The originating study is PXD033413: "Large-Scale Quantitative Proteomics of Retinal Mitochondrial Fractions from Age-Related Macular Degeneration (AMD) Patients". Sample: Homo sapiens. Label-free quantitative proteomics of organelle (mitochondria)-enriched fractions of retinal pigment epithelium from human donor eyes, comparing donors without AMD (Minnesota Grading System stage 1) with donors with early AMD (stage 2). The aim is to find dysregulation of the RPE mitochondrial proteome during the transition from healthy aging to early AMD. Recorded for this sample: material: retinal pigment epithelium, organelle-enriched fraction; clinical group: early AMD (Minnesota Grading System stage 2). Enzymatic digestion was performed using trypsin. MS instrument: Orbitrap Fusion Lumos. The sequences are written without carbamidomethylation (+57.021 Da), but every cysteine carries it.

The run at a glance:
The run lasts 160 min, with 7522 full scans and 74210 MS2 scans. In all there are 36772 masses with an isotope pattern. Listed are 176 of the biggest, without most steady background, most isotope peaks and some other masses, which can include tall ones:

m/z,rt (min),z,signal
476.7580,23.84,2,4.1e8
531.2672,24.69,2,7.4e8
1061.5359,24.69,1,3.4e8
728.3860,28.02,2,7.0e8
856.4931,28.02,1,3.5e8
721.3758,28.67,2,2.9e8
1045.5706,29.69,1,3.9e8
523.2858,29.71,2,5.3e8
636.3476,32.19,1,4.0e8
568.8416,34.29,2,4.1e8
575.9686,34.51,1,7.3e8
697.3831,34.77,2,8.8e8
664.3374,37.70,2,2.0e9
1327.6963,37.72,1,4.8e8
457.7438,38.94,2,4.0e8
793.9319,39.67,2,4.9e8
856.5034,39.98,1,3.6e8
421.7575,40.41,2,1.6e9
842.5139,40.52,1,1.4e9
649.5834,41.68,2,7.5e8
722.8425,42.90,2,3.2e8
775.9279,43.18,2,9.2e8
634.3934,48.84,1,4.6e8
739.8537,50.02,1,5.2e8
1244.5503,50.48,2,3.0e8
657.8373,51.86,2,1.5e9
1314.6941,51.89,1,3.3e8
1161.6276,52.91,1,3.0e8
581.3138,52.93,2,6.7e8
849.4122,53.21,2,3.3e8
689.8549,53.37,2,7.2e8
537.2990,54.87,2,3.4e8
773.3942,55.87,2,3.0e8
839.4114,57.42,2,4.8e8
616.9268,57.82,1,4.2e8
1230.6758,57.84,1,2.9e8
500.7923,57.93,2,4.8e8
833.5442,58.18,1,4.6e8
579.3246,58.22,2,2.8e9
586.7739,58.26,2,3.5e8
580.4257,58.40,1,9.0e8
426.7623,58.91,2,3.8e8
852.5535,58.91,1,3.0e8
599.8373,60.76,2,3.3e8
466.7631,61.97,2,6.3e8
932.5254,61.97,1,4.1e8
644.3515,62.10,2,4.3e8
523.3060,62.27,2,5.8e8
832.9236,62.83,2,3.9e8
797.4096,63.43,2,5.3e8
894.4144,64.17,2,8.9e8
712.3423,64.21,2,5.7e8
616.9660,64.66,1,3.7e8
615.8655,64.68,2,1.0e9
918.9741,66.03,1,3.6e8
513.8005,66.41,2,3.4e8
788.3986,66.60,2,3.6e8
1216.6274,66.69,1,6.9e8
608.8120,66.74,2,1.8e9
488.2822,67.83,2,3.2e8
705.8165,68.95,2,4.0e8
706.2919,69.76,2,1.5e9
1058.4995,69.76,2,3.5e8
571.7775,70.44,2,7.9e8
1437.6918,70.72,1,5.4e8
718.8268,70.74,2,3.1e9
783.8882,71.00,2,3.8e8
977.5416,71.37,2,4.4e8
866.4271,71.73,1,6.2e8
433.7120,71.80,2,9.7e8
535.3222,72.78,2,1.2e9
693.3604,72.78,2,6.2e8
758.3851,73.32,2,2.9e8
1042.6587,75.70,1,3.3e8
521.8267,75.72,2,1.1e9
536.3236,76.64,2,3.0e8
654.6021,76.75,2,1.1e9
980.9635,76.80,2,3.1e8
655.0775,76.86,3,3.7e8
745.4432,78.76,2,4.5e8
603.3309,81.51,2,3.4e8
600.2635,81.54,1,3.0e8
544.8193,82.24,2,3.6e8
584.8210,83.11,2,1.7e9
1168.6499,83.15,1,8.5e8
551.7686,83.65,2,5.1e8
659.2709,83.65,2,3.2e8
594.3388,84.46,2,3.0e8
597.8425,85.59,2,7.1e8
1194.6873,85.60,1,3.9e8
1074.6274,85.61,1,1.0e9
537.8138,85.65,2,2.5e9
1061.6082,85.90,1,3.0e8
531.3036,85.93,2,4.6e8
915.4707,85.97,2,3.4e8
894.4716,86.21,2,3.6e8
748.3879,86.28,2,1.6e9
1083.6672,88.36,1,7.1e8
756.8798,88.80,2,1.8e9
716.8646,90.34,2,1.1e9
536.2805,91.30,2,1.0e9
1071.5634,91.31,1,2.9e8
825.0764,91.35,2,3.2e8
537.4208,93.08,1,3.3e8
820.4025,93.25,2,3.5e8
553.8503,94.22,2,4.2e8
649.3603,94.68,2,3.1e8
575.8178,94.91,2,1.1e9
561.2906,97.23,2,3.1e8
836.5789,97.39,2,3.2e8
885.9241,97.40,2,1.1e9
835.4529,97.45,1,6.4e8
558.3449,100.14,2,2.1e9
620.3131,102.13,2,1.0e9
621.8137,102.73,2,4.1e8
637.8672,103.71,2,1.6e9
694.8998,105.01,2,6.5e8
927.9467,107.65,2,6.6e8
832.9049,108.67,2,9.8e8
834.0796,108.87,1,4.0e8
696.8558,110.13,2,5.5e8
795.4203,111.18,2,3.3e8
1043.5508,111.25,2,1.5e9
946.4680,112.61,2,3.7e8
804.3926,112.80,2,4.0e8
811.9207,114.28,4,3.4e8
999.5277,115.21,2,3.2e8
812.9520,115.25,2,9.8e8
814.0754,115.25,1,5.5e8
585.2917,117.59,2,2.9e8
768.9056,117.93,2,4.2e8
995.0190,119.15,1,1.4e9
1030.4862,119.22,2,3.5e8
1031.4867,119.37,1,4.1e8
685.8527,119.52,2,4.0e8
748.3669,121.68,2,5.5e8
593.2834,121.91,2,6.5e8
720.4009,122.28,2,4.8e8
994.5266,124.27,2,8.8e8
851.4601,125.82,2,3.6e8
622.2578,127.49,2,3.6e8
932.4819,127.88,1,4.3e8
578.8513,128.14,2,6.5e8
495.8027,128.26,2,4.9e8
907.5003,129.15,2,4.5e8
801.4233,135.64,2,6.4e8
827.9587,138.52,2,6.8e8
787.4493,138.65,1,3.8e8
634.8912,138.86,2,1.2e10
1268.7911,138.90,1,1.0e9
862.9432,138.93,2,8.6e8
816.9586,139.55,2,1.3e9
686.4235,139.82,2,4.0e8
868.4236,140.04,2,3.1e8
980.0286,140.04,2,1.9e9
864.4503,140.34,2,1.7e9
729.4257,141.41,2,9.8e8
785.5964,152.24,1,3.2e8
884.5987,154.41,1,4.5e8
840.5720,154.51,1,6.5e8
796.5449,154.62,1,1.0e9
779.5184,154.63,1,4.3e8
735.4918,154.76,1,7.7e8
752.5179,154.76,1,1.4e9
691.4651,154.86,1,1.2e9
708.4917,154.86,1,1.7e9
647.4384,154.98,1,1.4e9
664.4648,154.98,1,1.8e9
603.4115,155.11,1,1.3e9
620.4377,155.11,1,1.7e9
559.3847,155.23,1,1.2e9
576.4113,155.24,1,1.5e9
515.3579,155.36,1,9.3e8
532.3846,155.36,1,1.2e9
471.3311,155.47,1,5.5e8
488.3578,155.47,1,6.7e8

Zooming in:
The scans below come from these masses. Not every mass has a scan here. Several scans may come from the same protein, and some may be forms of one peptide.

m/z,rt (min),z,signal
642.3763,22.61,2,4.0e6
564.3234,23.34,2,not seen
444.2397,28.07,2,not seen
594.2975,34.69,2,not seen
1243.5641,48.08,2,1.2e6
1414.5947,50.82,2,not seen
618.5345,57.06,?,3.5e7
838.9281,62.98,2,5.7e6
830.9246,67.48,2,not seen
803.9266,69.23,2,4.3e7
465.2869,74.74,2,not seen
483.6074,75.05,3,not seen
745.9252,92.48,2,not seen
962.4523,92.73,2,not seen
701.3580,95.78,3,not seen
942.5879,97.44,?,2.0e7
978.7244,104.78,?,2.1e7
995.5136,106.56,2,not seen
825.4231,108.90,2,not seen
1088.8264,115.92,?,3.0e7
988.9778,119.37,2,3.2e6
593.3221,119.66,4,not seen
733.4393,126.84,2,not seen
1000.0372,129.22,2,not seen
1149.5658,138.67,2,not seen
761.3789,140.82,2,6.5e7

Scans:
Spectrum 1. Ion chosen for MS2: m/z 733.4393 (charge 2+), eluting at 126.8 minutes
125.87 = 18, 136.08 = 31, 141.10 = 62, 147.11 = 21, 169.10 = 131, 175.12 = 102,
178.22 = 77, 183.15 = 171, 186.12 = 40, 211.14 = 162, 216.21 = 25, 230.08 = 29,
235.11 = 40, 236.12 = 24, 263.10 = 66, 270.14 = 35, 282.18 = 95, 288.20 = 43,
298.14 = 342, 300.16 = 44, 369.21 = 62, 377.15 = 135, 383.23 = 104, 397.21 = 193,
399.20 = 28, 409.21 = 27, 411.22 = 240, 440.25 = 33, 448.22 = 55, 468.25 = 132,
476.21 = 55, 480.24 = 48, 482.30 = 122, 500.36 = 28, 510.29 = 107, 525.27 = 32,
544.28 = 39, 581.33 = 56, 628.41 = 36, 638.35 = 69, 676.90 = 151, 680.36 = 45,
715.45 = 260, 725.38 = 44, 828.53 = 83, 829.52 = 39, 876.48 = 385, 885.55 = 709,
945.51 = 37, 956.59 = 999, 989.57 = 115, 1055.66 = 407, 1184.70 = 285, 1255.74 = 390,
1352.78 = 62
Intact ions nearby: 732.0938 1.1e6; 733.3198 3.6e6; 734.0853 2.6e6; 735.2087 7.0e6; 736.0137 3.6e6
Suggested sequence: LPAEVAGLSQVLLR (0.99)
From: Protein O-mannosyl-transferase 2 (POMT2, Q9UKY4)
Fragment ions: 956.59 y9 | 885.55 y8 | 1055.66 y10 | 1255.74 y12 | 298.14 internal-PAE | 1184.70 y11 | 715.45 y6 | 411.22 b4 | 397.21 internal-PAEV | 183.15 a2 | 211.14 b2 | 676.90 y13(2+) | 468.25 internal-PAEVA | 169.10 internal-PA | 482.30 a5 | 510.29 b5 | 383.23 a4 | 175.12 y1 | 282.18 b3 | 828.53 y7 | 638.35 b7 | 1352.78 y13 | 141.10 internal-PA-CO | 581.33 b6 | 300.16 internal-AEV | 288.20 y2 | 628.41 y5 | 500.36 y4

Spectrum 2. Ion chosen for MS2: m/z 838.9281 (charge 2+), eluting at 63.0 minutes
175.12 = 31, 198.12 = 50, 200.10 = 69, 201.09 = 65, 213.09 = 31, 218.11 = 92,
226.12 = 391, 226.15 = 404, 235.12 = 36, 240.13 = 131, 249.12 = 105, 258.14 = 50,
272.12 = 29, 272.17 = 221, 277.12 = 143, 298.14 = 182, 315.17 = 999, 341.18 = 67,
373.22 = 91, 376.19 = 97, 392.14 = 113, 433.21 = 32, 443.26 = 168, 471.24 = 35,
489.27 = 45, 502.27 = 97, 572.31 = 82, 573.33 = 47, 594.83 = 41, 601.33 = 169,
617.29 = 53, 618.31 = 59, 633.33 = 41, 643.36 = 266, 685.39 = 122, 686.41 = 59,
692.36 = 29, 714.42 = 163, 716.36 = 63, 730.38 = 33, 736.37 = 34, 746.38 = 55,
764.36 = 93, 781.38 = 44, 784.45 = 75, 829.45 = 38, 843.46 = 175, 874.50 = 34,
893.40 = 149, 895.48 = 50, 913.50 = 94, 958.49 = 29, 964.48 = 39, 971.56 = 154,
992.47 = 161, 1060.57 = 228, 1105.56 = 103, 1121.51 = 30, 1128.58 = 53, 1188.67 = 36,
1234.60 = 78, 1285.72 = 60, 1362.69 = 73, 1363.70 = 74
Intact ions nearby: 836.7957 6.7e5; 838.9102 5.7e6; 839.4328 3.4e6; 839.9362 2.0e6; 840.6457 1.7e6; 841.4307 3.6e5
Suggested sequence: FEDPKFEVIEKPQA (0.99)
From: ATP synthase peripheral stalk subunit F6, mitochondrial (ATP5PF, P18859)
Fragment ions: 315.17 y3 | 226.15 internal-PK | 226.12 internal-PQ | 643.36 y11(2+) | 1060.57 y9 | 298.14 y3-NH3 | 601.33 internal-PKFEV | 443.26 y4 | 714.42 internal-PKFEVI | 992.47 b8 | 893.40 b7 | 277.12 b2 | 240.13 internal-EK-H2O | 685.39 y6 | 392.14 b3 | 249.12 a2 | 1105.56 b9 | 502.27 internal-PKFE | 376.19 internal-FEV | 913.50 y8 | 764.36 b6 | 218.11 y2 | 373.22 internal-PKF | 572.31 y5 | 1234.60 b10 | 784.45 y7 | 1363.70 b11+i | 1362.69 b11 | 200.10 y2-H2O | 341.18 internal-DPK | 201.09 y2-NH3 | 1285.72 y11 | 617.29 b5 | 258.14 internal-EK | 198.12 internal-PQ-CO | 489.27 internal-FEVI | 594.83 y10(2+) | 964.48 a8 | 1188.67 y10 | 736.37 a6 | 730.38 b12(2+) | 213.09 internal-DP | 692.36 y12-NH3(2+)

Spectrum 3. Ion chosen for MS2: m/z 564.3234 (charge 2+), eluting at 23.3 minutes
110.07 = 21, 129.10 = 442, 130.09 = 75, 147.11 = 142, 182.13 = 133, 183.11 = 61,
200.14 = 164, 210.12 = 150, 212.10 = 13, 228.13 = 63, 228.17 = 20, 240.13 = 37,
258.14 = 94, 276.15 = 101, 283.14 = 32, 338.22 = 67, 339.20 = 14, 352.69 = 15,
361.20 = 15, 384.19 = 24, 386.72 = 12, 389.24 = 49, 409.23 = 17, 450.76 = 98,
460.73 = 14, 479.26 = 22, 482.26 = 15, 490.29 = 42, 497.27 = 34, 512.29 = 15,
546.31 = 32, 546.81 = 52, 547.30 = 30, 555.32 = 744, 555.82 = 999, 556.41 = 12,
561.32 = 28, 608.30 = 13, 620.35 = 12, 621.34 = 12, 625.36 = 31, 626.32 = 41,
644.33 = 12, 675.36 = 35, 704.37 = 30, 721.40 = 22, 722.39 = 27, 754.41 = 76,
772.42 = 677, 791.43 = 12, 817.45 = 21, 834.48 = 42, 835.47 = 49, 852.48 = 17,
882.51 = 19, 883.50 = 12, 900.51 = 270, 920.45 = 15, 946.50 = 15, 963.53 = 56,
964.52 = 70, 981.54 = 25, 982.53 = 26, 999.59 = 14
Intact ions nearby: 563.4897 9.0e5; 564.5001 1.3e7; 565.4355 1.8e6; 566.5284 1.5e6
Suggested sequence: QVKPNATLEK (0.99)
From: Ceramide synthase 4 (CERS4, Q9HA82)
Fragment ions: 555.82 precursor-NH3(2+) | 555.32 precursor-H2O(2+) | 772.42 y7 | 129.10 y1-H2O | 900.51 y8 | 200.14 a2 | 210.12 b2-H2O | 147.11 y1 | 276.15 y2 | 450.76 y8(2+) | 258.14 y2-H2O | 754.41 y7-H2O | 130.09 y1-NH3 | 964.52 b9-NH3 | 338.22 b3-H2O | 228.13 b2 | 963.53 b9-H2O | 389.24 y3 | 835.47 b8-NH3 | 490.29 y4 | 834.48 b8-H2O | 626.32 internal-PNATLE | 675.36 y6 | 497.27 internal-PNATL | 283.14 internal-PNA | 561.32 y5 | 722.39 b7-NH3 | 982.53 b9+i | 981.54 b9 | 384.19 internal-PNAT | 721.40 b7-H2O | 228.17 internal-VK | 882.51 y8-H2O | 361.20 b7-H2O(2+) | 482.26 b9-H2O(2+) | 339.20 b3-NH3 | 999.59 y9 | 212.10 internal-PN | 620.35 b6-H2O | 386.72 y7(2+) | 621.34 b6-NH3 | 883.50 y8-NH3

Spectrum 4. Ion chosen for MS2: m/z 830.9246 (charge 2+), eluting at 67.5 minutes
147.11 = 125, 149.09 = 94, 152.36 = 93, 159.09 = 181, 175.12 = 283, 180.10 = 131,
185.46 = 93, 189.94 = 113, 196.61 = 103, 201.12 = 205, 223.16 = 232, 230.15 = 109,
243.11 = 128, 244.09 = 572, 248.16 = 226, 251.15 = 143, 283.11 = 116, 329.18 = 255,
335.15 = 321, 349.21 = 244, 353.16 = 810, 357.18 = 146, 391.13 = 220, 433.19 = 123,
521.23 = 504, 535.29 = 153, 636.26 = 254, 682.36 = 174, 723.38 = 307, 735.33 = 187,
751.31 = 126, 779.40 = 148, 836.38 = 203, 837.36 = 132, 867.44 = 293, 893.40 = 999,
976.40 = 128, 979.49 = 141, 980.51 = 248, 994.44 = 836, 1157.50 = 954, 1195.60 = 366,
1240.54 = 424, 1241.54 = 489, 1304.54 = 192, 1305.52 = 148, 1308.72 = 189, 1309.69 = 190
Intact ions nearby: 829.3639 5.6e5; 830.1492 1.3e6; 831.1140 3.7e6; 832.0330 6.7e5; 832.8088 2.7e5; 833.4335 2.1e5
Suggested sequence: SQHINTLGQFWTTK (0.99)
From: Short-chain dehydrogenase/reductase 3 (DHRS3, O75911)
Fragment ions: 353.16 b3 | 1195.60 y10 | 335.15 b3-H2O | 723.38 y12(2+) | 867.44 y7 | 329.18 internal-INT | 980.51 y8 | 349.21 y3 | 248.16 y2 | 159.09 imm W | 682.36 y5 | 535.29 y4 | 979.49 b9 | 147.11 y1 | 230.15 y2-H2O

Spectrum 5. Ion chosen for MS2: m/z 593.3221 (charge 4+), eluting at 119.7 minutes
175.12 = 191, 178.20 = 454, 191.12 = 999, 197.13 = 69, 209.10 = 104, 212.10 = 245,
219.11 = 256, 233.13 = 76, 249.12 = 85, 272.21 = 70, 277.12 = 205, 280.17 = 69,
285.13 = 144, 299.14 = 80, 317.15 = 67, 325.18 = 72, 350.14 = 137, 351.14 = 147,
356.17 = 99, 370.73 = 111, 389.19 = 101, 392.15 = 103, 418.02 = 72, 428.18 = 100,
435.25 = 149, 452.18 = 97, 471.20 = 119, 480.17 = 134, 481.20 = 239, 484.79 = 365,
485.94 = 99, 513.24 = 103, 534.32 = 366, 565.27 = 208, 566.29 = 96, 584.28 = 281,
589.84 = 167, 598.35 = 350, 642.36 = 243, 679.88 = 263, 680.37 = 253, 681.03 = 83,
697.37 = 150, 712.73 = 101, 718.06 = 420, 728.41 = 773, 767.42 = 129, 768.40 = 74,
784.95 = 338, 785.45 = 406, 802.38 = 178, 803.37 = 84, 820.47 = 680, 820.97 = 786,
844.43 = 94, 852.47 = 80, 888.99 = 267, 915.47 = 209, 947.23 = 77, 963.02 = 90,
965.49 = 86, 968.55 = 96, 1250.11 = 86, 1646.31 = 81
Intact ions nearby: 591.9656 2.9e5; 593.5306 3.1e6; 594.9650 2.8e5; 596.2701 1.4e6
Suggested sequence: AFLDFHALPYQVVEVNPVRR (0.99)
From: Prostaglandin E synthase 2 (PTGES2, Q9H7Z7)
Fragment ions: 191.12 a2 | 820.97 y14(2+)+i | 728.41 y12(2+) | 820.47 y14(2+) | 718.06 y18(3+) | 785.45 y13(2+)+i | 534.32 y9(2+) | 484.79 y8(2+) | 598.35 y10(2+) | 784.95 y13(2+) | 888.99 y15(2+) | 679.88 y11(2+) | 219.11 b2 | 680.37 y17(3+) | 212.10 internal-NP | 915.47 b8 | 175.12 y1 | 802.38 b7 | 589.84 y10-NH3(2+) | 435.25 y7(2+) | 285.13 internal-FH | 471.20 internal-DFHA | 370.73 y6(2+) | 209.10 internal-HA | 513.24 internal-LDFH | 356.17 internal-FHA | 485.94 y12(3+) | 968.55 y8 | 852.47 y7-NH3 | 197.13 internal-PV

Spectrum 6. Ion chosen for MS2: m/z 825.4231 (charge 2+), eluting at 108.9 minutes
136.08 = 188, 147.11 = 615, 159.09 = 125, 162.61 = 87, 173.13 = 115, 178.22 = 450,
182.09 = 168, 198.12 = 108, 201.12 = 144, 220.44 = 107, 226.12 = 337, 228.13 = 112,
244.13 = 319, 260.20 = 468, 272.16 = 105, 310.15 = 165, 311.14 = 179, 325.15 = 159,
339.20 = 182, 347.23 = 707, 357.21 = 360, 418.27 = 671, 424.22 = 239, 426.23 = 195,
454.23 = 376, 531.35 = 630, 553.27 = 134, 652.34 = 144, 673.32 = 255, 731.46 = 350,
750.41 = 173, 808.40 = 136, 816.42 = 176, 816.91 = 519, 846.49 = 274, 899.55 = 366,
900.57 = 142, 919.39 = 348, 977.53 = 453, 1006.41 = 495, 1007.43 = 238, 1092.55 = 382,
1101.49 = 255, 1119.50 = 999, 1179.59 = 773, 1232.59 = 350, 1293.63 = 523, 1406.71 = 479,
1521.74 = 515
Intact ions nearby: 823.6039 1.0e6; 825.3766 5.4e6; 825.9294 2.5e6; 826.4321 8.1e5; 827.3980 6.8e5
Suggested sequence: KDLNSDMDSILASLK (0.99)
From: Trifunctional enzyme subunit alpha, mitochondrial (HADHA, P40939)
Fragment ions: 1119.50 b10 | 1179.59 y11 | 347.23 y3 | 418.27 y4 | 531.35 y5 | 147.11 y1 | 1293.63 y12 | 816.91 precursor-NH3(2+) | 1521.74 y14 | 1006.41 b9 | 1406.71 y13 | 260.20 y2 | 977.53 y9 | 1092.55 y10 | 454.23 b4-NH3 | 357.21 b3 | 731.46 y7 | 1232.59 b11 | 919.39 b8 | 226.12 b2-H2O | 244.13 b2 | 846.49 y8 | 673.32 b6 | 1101.49 b10-H2O | 339.20 b3-H2O | 816.42 precursor-H2O(2+) | 201.12 internal-SI | 173.13 internal-SI-CO | 228.13 internal-LN | 272.16 internal-LAS

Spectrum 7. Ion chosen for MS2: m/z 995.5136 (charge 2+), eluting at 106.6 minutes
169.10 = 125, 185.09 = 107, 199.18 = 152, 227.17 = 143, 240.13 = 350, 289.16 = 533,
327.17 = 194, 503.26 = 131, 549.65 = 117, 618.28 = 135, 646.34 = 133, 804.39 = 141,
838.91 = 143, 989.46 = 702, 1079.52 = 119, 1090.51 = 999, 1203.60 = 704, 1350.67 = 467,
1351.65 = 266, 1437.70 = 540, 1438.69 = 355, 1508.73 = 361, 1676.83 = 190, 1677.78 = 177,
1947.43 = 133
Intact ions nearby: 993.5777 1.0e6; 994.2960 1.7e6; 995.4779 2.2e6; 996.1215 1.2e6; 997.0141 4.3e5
Suggested sequence: LLSPAASFITGQSVDVDGGR (0.99)
From: Peroxisomal trans-2-enoyl-CoA reductase (PECR, Q9BY49)
Fragment ions: 1090.51 y11 | 1203.60 y12 | 989.46 y10 | 1437.70 y14 | 289.16 y3 | 1350.67 y13 | 1508.73 y15 | 240.13 internal-PAA | 327.17 internal-SPAA | 1676.83 y17 | 199.18 a2 | 227.17 b2 | 838.91 y17(2+) | 804.39 y8 | 618.28 y6 | 503.26 y5 | 169.10 internal-PA

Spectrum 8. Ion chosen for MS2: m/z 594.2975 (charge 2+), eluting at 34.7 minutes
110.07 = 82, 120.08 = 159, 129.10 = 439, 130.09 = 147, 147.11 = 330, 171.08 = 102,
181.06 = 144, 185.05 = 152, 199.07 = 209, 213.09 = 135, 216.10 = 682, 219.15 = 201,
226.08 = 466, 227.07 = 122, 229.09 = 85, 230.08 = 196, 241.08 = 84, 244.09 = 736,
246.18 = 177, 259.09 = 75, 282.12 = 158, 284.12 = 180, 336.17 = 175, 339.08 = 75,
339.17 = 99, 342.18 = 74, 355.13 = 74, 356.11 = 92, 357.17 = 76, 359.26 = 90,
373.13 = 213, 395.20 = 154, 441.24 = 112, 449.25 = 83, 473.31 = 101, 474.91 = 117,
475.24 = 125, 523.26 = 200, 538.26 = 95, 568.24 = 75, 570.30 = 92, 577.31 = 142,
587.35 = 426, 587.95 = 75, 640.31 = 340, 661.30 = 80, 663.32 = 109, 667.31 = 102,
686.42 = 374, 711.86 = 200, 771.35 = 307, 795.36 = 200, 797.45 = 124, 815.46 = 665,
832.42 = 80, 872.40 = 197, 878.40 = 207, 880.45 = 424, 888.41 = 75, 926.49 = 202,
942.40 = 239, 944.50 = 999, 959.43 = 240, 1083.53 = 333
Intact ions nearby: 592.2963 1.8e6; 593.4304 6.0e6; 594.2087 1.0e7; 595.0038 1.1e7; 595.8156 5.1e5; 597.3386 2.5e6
Suggested sequence: NEEEVNNLVK (0.99)
From: Peroxisomal trans-2-enoyl-CoA reductase (PECR, Q9BY49)
Fragment ions: 944.50 y8 | 244.09 b2 | 216.10 a2 | 815.46 y7 | 226.08 b2-H2O | 129.10 y1-H2O | 587.35 y5 | 686.42 y6 | 147.11 y1 | 373.13 b3 | 926.49 y8-H2O | 246.18 y2 | 130.09 y1-NH3 | 797.45 y7-H2O | 227.07 b2-NH3 | 473.31 y4 | 356.11 b3-NH3 | 359.26 y3 | 229.09 internal-NN | 241.08 internal-EE-H2O | 259.09 internal-EE | 342.18 internal-NNL | 355.13 b3-H2O
Looks chimeric with: DNSTMGYMAAK [z=2] - 230.08 b2 | 640.31 y6 | 771.35 y7 | 872.40 y8 | 959.43 y9

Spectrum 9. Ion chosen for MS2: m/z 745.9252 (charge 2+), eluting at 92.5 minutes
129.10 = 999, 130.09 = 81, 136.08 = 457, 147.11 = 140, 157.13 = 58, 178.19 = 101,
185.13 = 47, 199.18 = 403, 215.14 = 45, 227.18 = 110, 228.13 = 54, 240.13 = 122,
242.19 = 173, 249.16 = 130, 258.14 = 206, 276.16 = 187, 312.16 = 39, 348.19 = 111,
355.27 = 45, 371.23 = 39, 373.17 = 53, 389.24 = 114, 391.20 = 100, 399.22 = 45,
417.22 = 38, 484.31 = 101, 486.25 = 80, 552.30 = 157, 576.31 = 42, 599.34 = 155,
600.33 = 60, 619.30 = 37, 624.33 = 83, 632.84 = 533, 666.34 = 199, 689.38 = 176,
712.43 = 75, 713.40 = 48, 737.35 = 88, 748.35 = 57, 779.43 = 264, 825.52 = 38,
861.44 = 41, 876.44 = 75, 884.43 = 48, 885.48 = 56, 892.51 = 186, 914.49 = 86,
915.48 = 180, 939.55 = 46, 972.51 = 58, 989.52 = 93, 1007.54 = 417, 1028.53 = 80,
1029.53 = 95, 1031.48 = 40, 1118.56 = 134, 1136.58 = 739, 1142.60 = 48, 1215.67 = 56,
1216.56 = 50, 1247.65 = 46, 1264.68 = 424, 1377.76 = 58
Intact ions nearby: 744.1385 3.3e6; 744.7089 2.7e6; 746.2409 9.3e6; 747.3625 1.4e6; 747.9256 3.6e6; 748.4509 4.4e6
Suggested sequence: ILKEDILNYLEK (0.99)
From: Lipoamide acyltransferase component of branched-chain alpha-keto acid dehydrogenase complex, mitochondrial (DBT, P11182)
Fragment ions: 129.10 y1-H2O | 1136.58 y9 | 632.84 y10(2+) | 136.08 imm Y | 1264.68 y10 | 1007.54 y8 | 199.18 a2 | 779.43 y6 | 258.14 y2-H2O | 666.34 y5 | 276.16 y2 | 892.51 y7 | 689.38 y11(2+) | 242.19 internal-LK | 552.30 y4 | 599.34 b5 | 147.11 y1 | 1118.56 y9-H2O | 389.24 y3 | 227.18 b2 | 484.31 b4 | 391.20 internal-LNY | 989.52 y8-H2O | 624.33 y10-NH3(2+) | 130.09 y1-NH3 | 486.25 internal-LKED | 712.43 b6 | 1377.76 y11 | 228.13 internal-LN | 373.17 internal-KED | 939.55 b8 | 1247.65 y10-NH3 | 355.27 b3 | 371.23 y3-H2O

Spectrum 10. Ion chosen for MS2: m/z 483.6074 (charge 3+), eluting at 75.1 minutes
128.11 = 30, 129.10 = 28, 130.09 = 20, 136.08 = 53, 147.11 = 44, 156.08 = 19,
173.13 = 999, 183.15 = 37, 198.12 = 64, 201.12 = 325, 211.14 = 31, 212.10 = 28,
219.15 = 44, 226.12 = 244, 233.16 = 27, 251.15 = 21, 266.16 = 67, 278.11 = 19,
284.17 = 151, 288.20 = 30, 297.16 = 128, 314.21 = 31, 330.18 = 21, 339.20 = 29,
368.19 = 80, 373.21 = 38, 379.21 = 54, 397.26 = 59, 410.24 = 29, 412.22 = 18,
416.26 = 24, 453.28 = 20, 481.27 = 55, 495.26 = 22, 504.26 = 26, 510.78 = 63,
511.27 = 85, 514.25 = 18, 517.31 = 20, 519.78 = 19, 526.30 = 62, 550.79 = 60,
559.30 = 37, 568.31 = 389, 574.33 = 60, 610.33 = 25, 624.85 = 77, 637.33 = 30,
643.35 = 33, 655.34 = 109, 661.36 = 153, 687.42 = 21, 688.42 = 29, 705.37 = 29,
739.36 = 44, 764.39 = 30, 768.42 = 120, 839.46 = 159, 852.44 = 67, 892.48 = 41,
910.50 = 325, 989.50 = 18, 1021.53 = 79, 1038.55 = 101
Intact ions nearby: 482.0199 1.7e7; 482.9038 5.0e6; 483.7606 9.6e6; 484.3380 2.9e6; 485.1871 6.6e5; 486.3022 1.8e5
Suggested sequence: SILPQAALEEIHK (0.99)
From: Short-chain dehydrogenase/reductase 3 (DHRS3, O75911)
Fragment ions: 173.13 a2 | 568.31 y10(2+) | 201.12 b2 | 910.50 y8 | 226.12 internal-PQ | 839.46 y7 | 284.17 y2 | 297.16 internal-PQA | 768.42 y6 | 655.34 y5 | 1038.55 y9 | 511.27 y9-NH3(2+) | 368.19 internal-PQAA | 1021.53 y9-NH3 | 624.85 y11(2+) | 266.16 y2-H2O | 198.12 internal-PQ-CO | 510.78 y9-H2O(2+) | 526.30 y4 | 397.26 y3 | 481.27 internal-PQAAL | 379.21 y10(3+) | 147.11 y1 | 892.48 y8-H2O | 183.15 internal-LP-CO | 559.30 y10-H2O(2+) | 314.21 b3 | 211.14 internal-LP | 637.33 y5-H2O | 410.24 internal-LPQA | 339.20 internal-LPQ | 129.10 y1-H2O | 251.15 internal-IH | 130.09 y1-NH3 | 519.78 y9(2+)
Looks chimeric with: FVTVQTISGTGALR [z=3] - 288.20 y2 | 416.26 y4 | 517.31 y5 | 574.33 y6 | 661.36 y7

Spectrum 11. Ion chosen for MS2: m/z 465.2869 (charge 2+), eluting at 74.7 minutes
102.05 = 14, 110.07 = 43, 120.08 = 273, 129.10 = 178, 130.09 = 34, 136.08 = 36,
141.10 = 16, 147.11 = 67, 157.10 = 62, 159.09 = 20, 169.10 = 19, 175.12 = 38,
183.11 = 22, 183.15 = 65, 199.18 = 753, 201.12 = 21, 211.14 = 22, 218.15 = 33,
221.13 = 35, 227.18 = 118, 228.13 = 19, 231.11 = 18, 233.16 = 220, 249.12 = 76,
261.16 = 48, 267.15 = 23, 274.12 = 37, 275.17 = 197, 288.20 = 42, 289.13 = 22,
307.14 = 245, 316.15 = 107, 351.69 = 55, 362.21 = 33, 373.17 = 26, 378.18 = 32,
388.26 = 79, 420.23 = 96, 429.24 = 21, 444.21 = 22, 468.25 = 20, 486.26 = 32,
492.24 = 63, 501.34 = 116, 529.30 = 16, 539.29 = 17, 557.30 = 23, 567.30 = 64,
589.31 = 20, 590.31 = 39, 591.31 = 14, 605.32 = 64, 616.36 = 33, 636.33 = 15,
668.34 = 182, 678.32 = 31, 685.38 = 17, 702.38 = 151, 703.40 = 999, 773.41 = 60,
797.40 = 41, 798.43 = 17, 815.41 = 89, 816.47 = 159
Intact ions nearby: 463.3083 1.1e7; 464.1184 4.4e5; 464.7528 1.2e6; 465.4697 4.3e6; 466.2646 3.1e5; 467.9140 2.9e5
Suggested sequence: LISDLLGAK (0.99)
From: Rod cGMP-specific 3',5'-cyclic phosphodiesterase subunit alpha (PDE6A, P16499)
Fragment ions: 703.40 y7 | 199.18 a2 | 275.17 y3 | 129.10 y1-H2O | 816.47 y8 | 227.18 b2 | 501.34 y5 | 316.15 internal-ISD | 388.26 y4 | 147.11 y1 | 130.09 y1-NH3 | 616.36 y6 | 218.15 y2 | 201.12 y2-NH3 | 429.24 b4 | 685.38 y7-H2O

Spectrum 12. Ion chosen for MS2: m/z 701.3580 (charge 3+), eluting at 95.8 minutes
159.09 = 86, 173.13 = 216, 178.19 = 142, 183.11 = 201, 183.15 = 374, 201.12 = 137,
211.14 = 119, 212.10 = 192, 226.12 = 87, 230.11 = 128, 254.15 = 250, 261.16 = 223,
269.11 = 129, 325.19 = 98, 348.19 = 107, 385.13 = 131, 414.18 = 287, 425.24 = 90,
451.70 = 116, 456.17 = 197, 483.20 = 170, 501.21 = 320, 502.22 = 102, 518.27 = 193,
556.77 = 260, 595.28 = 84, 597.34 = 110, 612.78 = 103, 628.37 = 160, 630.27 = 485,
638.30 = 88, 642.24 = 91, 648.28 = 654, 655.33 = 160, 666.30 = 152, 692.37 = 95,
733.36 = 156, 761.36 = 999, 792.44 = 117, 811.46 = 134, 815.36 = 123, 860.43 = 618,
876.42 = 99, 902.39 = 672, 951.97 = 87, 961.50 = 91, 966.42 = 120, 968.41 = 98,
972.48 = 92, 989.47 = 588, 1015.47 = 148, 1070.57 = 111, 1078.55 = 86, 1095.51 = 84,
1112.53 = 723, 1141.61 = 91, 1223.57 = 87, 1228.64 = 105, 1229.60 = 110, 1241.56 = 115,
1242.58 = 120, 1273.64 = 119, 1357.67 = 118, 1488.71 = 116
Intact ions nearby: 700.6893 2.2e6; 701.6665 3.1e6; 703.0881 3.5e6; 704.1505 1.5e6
Suggested sequence: VTALTQMESACVTIHEALK (0.90)
From: Transmembrane emp24 domain-containing protein 3 (TMED3, Q9Y3Q3)
Fragment ions: 254.15 b3-H2O | 173.13 a2 | 183.11 b2-H2O | 1015.47 b10-NH3 | 201.12 b2 | 811.46 y7 | 1357.67 y12 | 1488.71 y13 | 1070.57 y9 | 597.34 y5 | 1228.64 y11 | 1141.61 y10

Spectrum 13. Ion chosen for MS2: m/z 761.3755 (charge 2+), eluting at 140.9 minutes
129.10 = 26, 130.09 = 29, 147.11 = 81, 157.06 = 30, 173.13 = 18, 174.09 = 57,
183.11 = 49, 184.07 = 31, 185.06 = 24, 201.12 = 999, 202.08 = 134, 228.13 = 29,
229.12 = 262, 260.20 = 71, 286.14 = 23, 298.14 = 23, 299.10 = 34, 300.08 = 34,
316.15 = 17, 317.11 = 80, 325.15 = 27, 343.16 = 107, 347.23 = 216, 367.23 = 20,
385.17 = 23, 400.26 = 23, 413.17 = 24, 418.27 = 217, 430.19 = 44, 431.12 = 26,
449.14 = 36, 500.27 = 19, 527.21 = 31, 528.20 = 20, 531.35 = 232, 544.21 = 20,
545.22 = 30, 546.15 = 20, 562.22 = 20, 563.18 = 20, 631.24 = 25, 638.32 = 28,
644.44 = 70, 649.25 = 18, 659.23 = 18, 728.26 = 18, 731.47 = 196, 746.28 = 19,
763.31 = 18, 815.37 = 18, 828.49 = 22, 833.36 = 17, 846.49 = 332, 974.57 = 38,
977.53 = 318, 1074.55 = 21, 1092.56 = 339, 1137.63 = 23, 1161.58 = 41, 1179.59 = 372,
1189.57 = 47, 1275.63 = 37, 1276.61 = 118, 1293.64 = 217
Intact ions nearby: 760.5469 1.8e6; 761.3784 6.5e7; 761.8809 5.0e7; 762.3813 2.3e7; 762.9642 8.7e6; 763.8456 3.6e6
Against scan 6, the neutral mass is about 128.10 Da lighter. Shared peaks include that scan's y4, y5, y7, y8, y9, y10, y11 and y12. Shifted by that mass: scan 6's b3 to 229.12 (b2 here), b6 to 545.22 (b5 here).
Suggested sequence: DLNSDMDSILASLK (0.99)
From: Trifunctional enzyme subunit alpha, mitochondrial (HADHA, P40939)
Fragment ions: 201.12 a2 | 1179.59 y11 | 1092.56 y10 | 846.49 y8 | 977.53 y9 | 229.12 b2 | 531.35 y5 | 418.27 y4 | 1293.64 y12 | 347.23 y3 | 731.47 y7 | 202.08 internal-NS | 1276.61 y12-NH3 | 343.16 b3 | 147.11 y1 | 317.11 internal-NSD | 260.20 y2 | 644.44 y6 | 174.09 internal-NS-CO | 430.19 b4 | 1161.58 y11-H2O | 1275.63 y12-H2O | 449.14 internal-SDMD | 299.10 internal-NSD-H2O | 527.21 b5-H2O | 184.07 internal-NS-H2O | 545.22 b5 | 130.09 y1-NH3 | 228.13 internal-LN | 638.32 y12-H2O(2+) | 325.15 b3-H2O | 129.10 y1-H2O | 413.17 b4-NH3 | 400.26 y4-H2O | 298.14 internal-DSI-H2O | 828.49 y8-H2O | 1074.55 y10-H2O | 528.20 b5-NH3 | 659.23 b6-NH3 | 316.15 internal-DSI

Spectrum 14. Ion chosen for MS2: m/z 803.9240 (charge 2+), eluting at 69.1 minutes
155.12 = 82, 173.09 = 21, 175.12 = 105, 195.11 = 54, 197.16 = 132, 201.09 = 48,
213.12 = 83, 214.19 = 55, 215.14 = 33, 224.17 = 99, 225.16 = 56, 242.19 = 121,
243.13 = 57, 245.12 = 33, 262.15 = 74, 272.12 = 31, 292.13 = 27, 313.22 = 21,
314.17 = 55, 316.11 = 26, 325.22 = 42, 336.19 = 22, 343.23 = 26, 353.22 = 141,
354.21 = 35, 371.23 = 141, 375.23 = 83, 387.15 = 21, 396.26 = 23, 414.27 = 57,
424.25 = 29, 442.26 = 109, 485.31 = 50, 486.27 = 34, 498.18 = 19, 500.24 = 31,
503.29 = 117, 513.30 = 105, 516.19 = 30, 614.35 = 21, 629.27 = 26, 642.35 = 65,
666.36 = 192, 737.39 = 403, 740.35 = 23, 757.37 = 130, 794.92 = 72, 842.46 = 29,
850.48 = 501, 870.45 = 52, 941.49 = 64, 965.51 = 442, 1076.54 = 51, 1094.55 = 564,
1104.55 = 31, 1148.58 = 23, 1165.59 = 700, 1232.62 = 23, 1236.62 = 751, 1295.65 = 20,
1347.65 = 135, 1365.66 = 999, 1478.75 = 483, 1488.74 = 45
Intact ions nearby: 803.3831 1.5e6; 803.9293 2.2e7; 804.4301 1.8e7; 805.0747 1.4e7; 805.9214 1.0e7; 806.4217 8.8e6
Suggested sequence: KLEAAEDIAYQLSR (0.99)
From: Prohibitin 1 (PHB1, P35232)
Fragment ions: 1365.66 y12 | 1236.62 y11 | 1165.59 y10 | 1094.55 y9 | 850.48 y7 | 1478.75 y13 | 965.51 y8 | 737.39 y6 | 666.36 y5 | 371.23 b3 | 353.22 b3-H2O | 1347.65 y12-H2O | 757.37 b7 | 242.19 b2 | 503.29 y4 | 442.26 b4 | 513.30 b5 | 175.12 y1 | 224.17 b2-H2O | 375.23 y3 | 262.15 y2 | 794.92 precursor-H2O(2+) | 642.35 b6 | 941.49 b9 | 243.13 internal-LE | 414.27 a4 | 225.16 b2-NH3 | 314.17 internal-LEA | 214.19 a2 | 870.45 b8 | 1076.54 y9-H2O | 485.31 a5 | 201.09 internal-EA | 354.21 b3-NH3 | 486.27 y4-NH3 | 245.12 y2-NH3 | 215.14 internal-LE-CO | 272.12 internal-EAA | 424.25 b4-H2O | 842.46 a8 | 292.13 internal-YQ | 343.23 a3 | 316.11 internal-AED | 1232.62 b11 | 387.15 internal-AAED | 614.35 a6 | 173.09 internal-EA-CO

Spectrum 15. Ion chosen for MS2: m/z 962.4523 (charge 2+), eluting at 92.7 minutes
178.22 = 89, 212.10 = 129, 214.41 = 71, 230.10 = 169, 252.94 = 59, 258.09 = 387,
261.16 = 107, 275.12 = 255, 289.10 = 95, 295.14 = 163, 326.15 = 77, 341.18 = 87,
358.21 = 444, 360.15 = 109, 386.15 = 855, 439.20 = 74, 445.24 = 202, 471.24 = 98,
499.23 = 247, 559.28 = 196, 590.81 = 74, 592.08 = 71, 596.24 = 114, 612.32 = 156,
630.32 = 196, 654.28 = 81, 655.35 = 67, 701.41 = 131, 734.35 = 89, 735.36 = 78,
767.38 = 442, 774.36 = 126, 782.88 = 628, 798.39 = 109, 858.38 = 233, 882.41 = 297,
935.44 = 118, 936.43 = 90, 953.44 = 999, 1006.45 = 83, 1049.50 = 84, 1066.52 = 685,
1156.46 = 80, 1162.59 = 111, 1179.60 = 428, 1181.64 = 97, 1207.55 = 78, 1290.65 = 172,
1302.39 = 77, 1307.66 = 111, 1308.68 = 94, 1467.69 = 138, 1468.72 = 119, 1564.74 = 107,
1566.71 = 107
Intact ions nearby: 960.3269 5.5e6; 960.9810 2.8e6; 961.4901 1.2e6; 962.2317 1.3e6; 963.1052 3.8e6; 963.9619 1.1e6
Suggested sequence: (pyro)-QFTPCQLLADHANSPNK (0.99)
From: Trifunctional enzyme subunit alpha, mitochondrial (HADHA, P40939)
Fragment ions: 953.44 y9 | 386.15 internal-PCQ | 1066.52 y10 | 782.88 y14(2+) | 358.21 y3 | 767.38 y7 | 1179.60 y11 | 258.09 internal-PC | 882.41 y8 | 499.23 internal-PCQL | 858.38 b7 | 445.24 y4 | 630.32 y6 | 559.28 y5 | 1290.65 y12-NH3 | 230.10 internal-PC-CO | 612.32 y6-H2O | 1467.69 y13 | 212.10 internal-PN | 774.36 y14-NH3(2+) | 935.44 y9-H2O | 1307.66 y12 | 1162.59 y11-NH3 | 360.15 b3 | 1566.71 b14 | 1564.74 y14 | 261.16 y2 | 289.10 internal-CQ | 936.43 y9-NH3 | 734.35 y13(2+) | 341.18 y3-NH3 | 1049.50 y10-NH3 | 439.20 b4-H2O

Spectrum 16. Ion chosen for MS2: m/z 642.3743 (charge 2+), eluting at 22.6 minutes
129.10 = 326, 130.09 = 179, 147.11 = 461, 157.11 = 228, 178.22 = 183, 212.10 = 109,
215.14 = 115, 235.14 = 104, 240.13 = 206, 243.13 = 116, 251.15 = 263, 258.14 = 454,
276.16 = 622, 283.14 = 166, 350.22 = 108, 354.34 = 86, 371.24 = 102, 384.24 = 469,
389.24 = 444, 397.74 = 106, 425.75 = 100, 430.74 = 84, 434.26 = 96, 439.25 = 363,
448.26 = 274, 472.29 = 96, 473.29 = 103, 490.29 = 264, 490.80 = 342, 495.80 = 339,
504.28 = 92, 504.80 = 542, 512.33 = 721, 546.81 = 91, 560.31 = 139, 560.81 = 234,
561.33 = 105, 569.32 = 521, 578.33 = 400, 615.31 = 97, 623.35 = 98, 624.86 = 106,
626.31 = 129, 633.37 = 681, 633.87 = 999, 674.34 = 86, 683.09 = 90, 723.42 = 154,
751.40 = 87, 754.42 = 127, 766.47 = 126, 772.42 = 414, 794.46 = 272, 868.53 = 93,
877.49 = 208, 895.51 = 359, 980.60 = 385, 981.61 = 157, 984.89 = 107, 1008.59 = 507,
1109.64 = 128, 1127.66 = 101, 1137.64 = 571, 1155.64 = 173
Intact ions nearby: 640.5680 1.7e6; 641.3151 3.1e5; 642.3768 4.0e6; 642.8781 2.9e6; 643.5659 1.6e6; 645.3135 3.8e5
Against scan 3, this peptide measures about 156.10 Da heavier. Shared peaks include that scan's y1, y2, y3, y4, y5 and y7. Shifted by that mass: scan 3's b2 to 384.24 (b3 here), b9 to 1137.64 (b10 here).
Suggested sequence: RQVKPNATLEK (0.99)
From: Ceramide synthase 4 (CERS4, Q9HA82)
Fragment ions: 633.87 precursor-NH3(2+) | 512.33 b4 | 633.37 precursor-H2O(2+) | 276.16 y2 | 1137.64 b10 | 504.80 b9(2+) | 569.32 b10(2+) | 1008.59 b9 | 384.24 b3 | 147.11 y1 | 258.14 y2-H2O | 389.24 y3 | 772.42 y7 | 980.60 a9 | 439.25 b8-H2O(2+) | 895.51 b8 | 495.80 b9-H2O(2+) | 129.10 y1-H2O | 448.26 b8(2+) | 794.46 b7 | 490.29 y4 | 560.81 b10-NH3(2+) | 877.49 b8-H2O | 130.09 y1-NH3 | 283.14 internal-PNA | 723.42 b6 | 560.31 b10-H2O(2+) | 626.31 internal-PNATLE | 1109.64 y10-H2O | 754.42 y7-H2O | 766.47 a7 | 243.13 internal-LE | 215.14 internal-TL | 212.10 internal-PN | 397.74 b7(2+) | 561.33 y5 | 1127.66 y10

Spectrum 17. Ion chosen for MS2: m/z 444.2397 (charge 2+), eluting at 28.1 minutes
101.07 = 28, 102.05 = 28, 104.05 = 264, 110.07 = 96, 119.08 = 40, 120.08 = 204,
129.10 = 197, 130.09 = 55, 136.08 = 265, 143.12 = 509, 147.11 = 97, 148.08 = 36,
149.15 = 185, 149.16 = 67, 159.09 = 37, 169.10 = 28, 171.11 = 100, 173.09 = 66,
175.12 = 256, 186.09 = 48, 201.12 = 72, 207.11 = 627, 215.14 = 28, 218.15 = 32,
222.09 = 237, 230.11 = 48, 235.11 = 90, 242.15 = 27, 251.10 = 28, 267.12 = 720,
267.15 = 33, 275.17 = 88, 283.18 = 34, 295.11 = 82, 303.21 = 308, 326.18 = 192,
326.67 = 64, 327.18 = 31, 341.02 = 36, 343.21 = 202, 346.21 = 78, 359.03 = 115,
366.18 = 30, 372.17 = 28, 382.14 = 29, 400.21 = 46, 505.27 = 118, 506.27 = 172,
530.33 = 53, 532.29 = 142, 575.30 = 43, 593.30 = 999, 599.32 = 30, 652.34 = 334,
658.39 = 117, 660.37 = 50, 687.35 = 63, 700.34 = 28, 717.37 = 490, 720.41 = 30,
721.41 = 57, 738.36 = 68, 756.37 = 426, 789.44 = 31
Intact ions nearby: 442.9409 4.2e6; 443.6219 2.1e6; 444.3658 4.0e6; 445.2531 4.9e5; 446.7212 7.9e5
Suggested sequence: AVGQWAGAK (0.99)
From: GH3 domain-containing protein (GHDC, Q8N2G8)
Fragment ions: 143.12 a2 | 717.37 y7 | 129.10 y1-H2O | 532.29 y5 | 171.11 b2 | 147.11 y1 | 275.17 y3 | 346.21 y4 | 201.12 y2-NH3 | 130.09 y1-NH3 | 400.21 y8-NH3(2+) | 159.09 imm W | 218.15 y2 | 101.07 imm Q | 700.34 y7-NH3
Looks chimeric with: MYSYPAR [z=2] - 175.12 y1 | 295.11 b2 | 343.21 y3 | 382.14 b3 | 506.27 y4 | 593.30 y5 | 756.37 y6

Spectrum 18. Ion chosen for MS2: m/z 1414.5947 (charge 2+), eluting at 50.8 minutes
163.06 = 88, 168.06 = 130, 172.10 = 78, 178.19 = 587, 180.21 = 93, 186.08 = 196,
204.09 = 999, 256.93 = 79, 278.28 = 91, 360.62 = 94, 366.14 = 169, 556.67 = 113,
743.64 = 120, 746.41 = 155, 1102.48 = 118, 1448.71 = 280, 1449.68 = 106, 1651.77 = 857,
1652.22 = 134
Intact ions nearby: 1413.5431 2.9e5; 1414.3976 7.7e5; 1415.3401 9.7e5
Suggested sequence: no peptide assigned

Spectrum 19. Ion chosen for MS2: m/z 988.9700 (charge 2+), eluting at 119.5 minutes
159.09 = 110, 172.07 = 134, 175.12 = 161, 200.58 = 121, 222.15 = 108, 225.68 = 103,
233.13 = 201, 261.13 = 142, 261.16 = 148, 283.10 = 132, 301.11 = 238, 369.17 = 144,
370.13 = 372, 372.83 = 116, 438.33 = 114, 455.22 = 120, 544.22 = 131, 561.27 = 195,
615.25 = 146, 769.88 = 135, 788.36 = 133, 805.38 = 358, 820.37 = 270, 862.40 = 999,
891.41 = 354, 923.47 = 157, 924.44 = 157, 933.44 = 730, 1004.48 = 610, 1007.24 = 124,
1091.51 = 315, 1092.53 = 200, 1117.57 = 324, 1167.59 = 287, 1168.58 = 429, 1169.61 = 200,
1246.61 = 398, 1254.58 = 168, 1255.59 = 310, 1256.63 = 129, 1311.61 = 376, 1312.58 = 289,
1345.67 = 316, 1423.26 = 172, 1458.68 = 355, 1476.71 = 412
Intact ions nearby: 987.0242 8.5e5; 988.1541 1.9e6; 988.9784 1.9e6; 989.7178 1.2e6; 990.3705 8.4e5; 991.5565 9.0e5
Suggested sequence: NGESIMVELAAGPFGNNEK (0.99)
From: Signal peptide peptidase-like 2A (SPPL2A, Q8TCT8)
Fragment ions: 862.40 y8 | 933.44 y9 | 1004.48 y10 | 1476.71 y14 | 1246.61 y12 | 370.13 b4-H2O | 805.38 y7 | 1117.57 y11 | 1345.67 y13 | 301.11 b3 | 615.25 b6-NH3 | 172.07 b2 | 788.36 y7-NH3 | 283.10 b3-H2O

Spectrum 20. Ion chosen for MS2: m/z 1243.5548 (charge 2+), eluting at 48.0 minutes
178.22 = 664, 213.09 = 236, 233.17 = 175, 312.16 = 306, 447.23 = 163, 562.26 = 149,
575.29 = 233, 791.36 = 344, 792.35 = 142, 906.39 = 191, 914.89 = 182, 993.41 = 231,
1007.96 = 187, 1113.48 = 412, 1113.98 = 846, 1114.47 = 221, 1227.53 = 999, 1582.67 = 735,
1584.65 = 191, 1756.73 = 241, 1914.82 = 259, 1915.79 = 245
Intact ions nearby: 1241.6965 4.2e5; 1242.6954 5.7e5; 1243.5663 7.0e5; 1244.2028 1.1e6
Suggested sequence: FLPDVSASSPEEPHSDSEGAGSGAR (0.90)
From: Reticulophagy regulator 2 (RETREG2, Q8NC44)
Fragment ions: 1227.53 y13 | 1113.98 y23(2+)+i | 1582.67 y16 | 1113.48 y23(2+) | 791.36 y9 | 312.16 internal-PDV | 1914.82 y20 | 1756.73 y18 | 213.09 internal-PD | 575.29 y7 | 993.41 y11 | 906.39 y10 | 233.17 a2 | 447.23 y5

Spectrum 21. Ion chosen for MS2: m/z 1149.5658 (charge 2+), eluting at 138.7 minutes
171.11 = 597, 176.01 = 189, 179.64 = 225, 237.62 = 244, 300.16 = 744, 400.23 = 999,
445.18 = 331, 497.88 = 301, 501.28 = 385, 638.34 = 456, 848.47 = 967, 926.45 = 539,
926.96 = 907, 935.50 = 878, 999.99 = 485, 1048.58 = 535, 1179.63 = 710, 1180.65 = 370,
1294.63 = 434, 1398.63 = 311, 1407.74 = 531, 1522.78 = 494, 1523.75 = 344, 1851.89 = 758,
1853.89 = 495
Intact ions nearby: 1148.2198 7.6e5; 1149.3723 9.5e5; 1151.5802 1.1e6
Suggested sequence: GLEFPMTDLDMLSPIHTPQR (0.99)
From: Target of Myb1 membrane trafficking protein (TOM1, O60784)
Fragment ions: 400.23 y3 | 848.47 y7 | 926.96 y16(2+)+i | 935.50 y8 | 1851.89 y16 | 300.16 b3 | 1179.63 y10 | 171.11 b2 | 926.45 y16(2+) | 1048.58 y9 | 1407.74 y12 | 1522.78 y13 | 999.99 y17(2+) | 638.34 y5 | 501.28 y4 | 445.18 internal-PMTD

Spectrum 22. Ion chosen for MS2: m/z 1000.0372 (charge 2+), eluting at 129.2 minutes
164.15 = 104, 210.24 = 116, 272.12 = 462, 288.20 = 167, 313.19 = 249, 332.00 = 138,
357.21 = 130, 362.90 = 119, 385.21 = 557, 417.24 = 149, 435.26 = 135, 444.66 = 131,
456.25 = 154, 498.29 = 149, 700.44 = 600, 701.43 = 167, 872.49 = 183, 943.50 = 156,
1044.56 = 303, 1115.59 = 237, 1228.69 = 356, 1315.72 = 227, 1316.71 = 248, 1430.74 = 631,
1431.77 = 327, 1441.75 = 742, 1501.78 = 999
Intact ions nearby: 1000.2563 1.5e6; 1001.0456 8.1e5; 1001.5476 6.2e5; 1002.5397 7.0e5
Suggested sequence: AAELIAN(deam)SLATAGDGLIELR (0.40)
From: Prohibitin 1 (PHB1, P35232), if the peptide is right
Fragment ions: 1501.78 y15 | 1430.74 y14 | 700.44 y6 | 385.21 b4 | 272.12 b3 | 1228.69 y12 | 1044.56 y10 | 1115.59 y11 | 1315.72 y13 | 872.49 y8 | 288.20 y2 | 417.24 y3 | 498.29 b5 | 357.21 a4

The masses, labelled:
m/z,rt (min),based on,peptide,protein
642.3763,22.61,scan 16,RQVKPNATLEK,CERS4
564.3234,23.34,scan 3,QVKPNATLEK,CERS4
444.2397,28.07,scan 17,AVGQWAGAK,GHDC
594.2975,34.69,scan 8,NEEEVNNLVK,PECR
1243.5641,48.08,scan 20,FLPDVSASSPEEPHSDSEGAGSGAR,RETREG2
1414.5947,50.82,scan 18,not assigned,-
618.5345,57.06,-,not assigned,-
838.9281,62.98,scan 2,FEDPKFEVIEKPQA,ATP5PF
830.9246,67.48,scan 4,SQHINTLGQFWTTK,DHRS3
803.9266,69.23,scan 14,KLEAAEDIAYQLSR,PHB1
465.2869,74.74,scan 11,LISDLLGAK,PDE6A
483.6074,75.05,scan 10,SILPQAALEEIHK,DHRS3
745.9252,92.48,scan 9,ILKEDILNYLEK,DBT
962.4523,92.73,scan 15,(pyro)-QFTPCQLLADHANSPNK,HADHA
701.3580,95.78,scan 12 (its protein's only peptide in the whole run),VTALTQMESACVTIHEALK,TMED3 (rests on one peptide)
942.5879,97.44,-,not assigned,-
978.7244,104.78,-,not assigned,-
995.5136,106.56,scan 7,LLSPAASFITGQSVDVDGGR,PECR
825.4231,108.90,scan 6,KDLNSDMDSILASLK,HADHA
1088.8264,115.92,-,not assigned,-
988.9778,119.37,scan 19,NGESIMVELAAGPFGNNEK,SPPL2A
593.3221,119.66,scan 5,AFLDFHALPYQVVEVNPVRR,PTGES2
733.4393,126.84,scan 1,LPAEVAGLSQVLLR,POMT2
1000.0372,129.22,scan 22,AAELIAN(deam)SLATAGDGLIELR (only a guess),"PHB1, if the peptide is right"
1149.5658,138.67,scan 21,GLEFPMTDLDMLSPIHTPQR,TOM1
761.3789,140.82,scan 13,DLNSDMDSILASLK,HADHA

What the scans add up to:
- Scans 3 and 16: 2 peptides of Ceramide synthase 4 (CERS4, Q9HA82). These scans cover residues 76-86 of its 394 residues.
- Scans 4 and 10: 2 peptides of Short-chain dehydrogenase/reductase 3 (DHRS3, O75911). These scans cover residues 143-156 and 275-287 of its 302 residues.
- Scans 6, 13 and 15: 3 peptides of Trifunctional enzyme subunit alpha, mitochondrial (HADHA, P40939). These scans cover residues 646-660 and 743-759 of its 763 residues.
- Scans 7 and 8: 2 peptides of Peroxisomal trans-2-enoyl-CoA reductase (PECR, Q9BY49). These scans cover residues 83-92 and 246-265 of its 303 residues.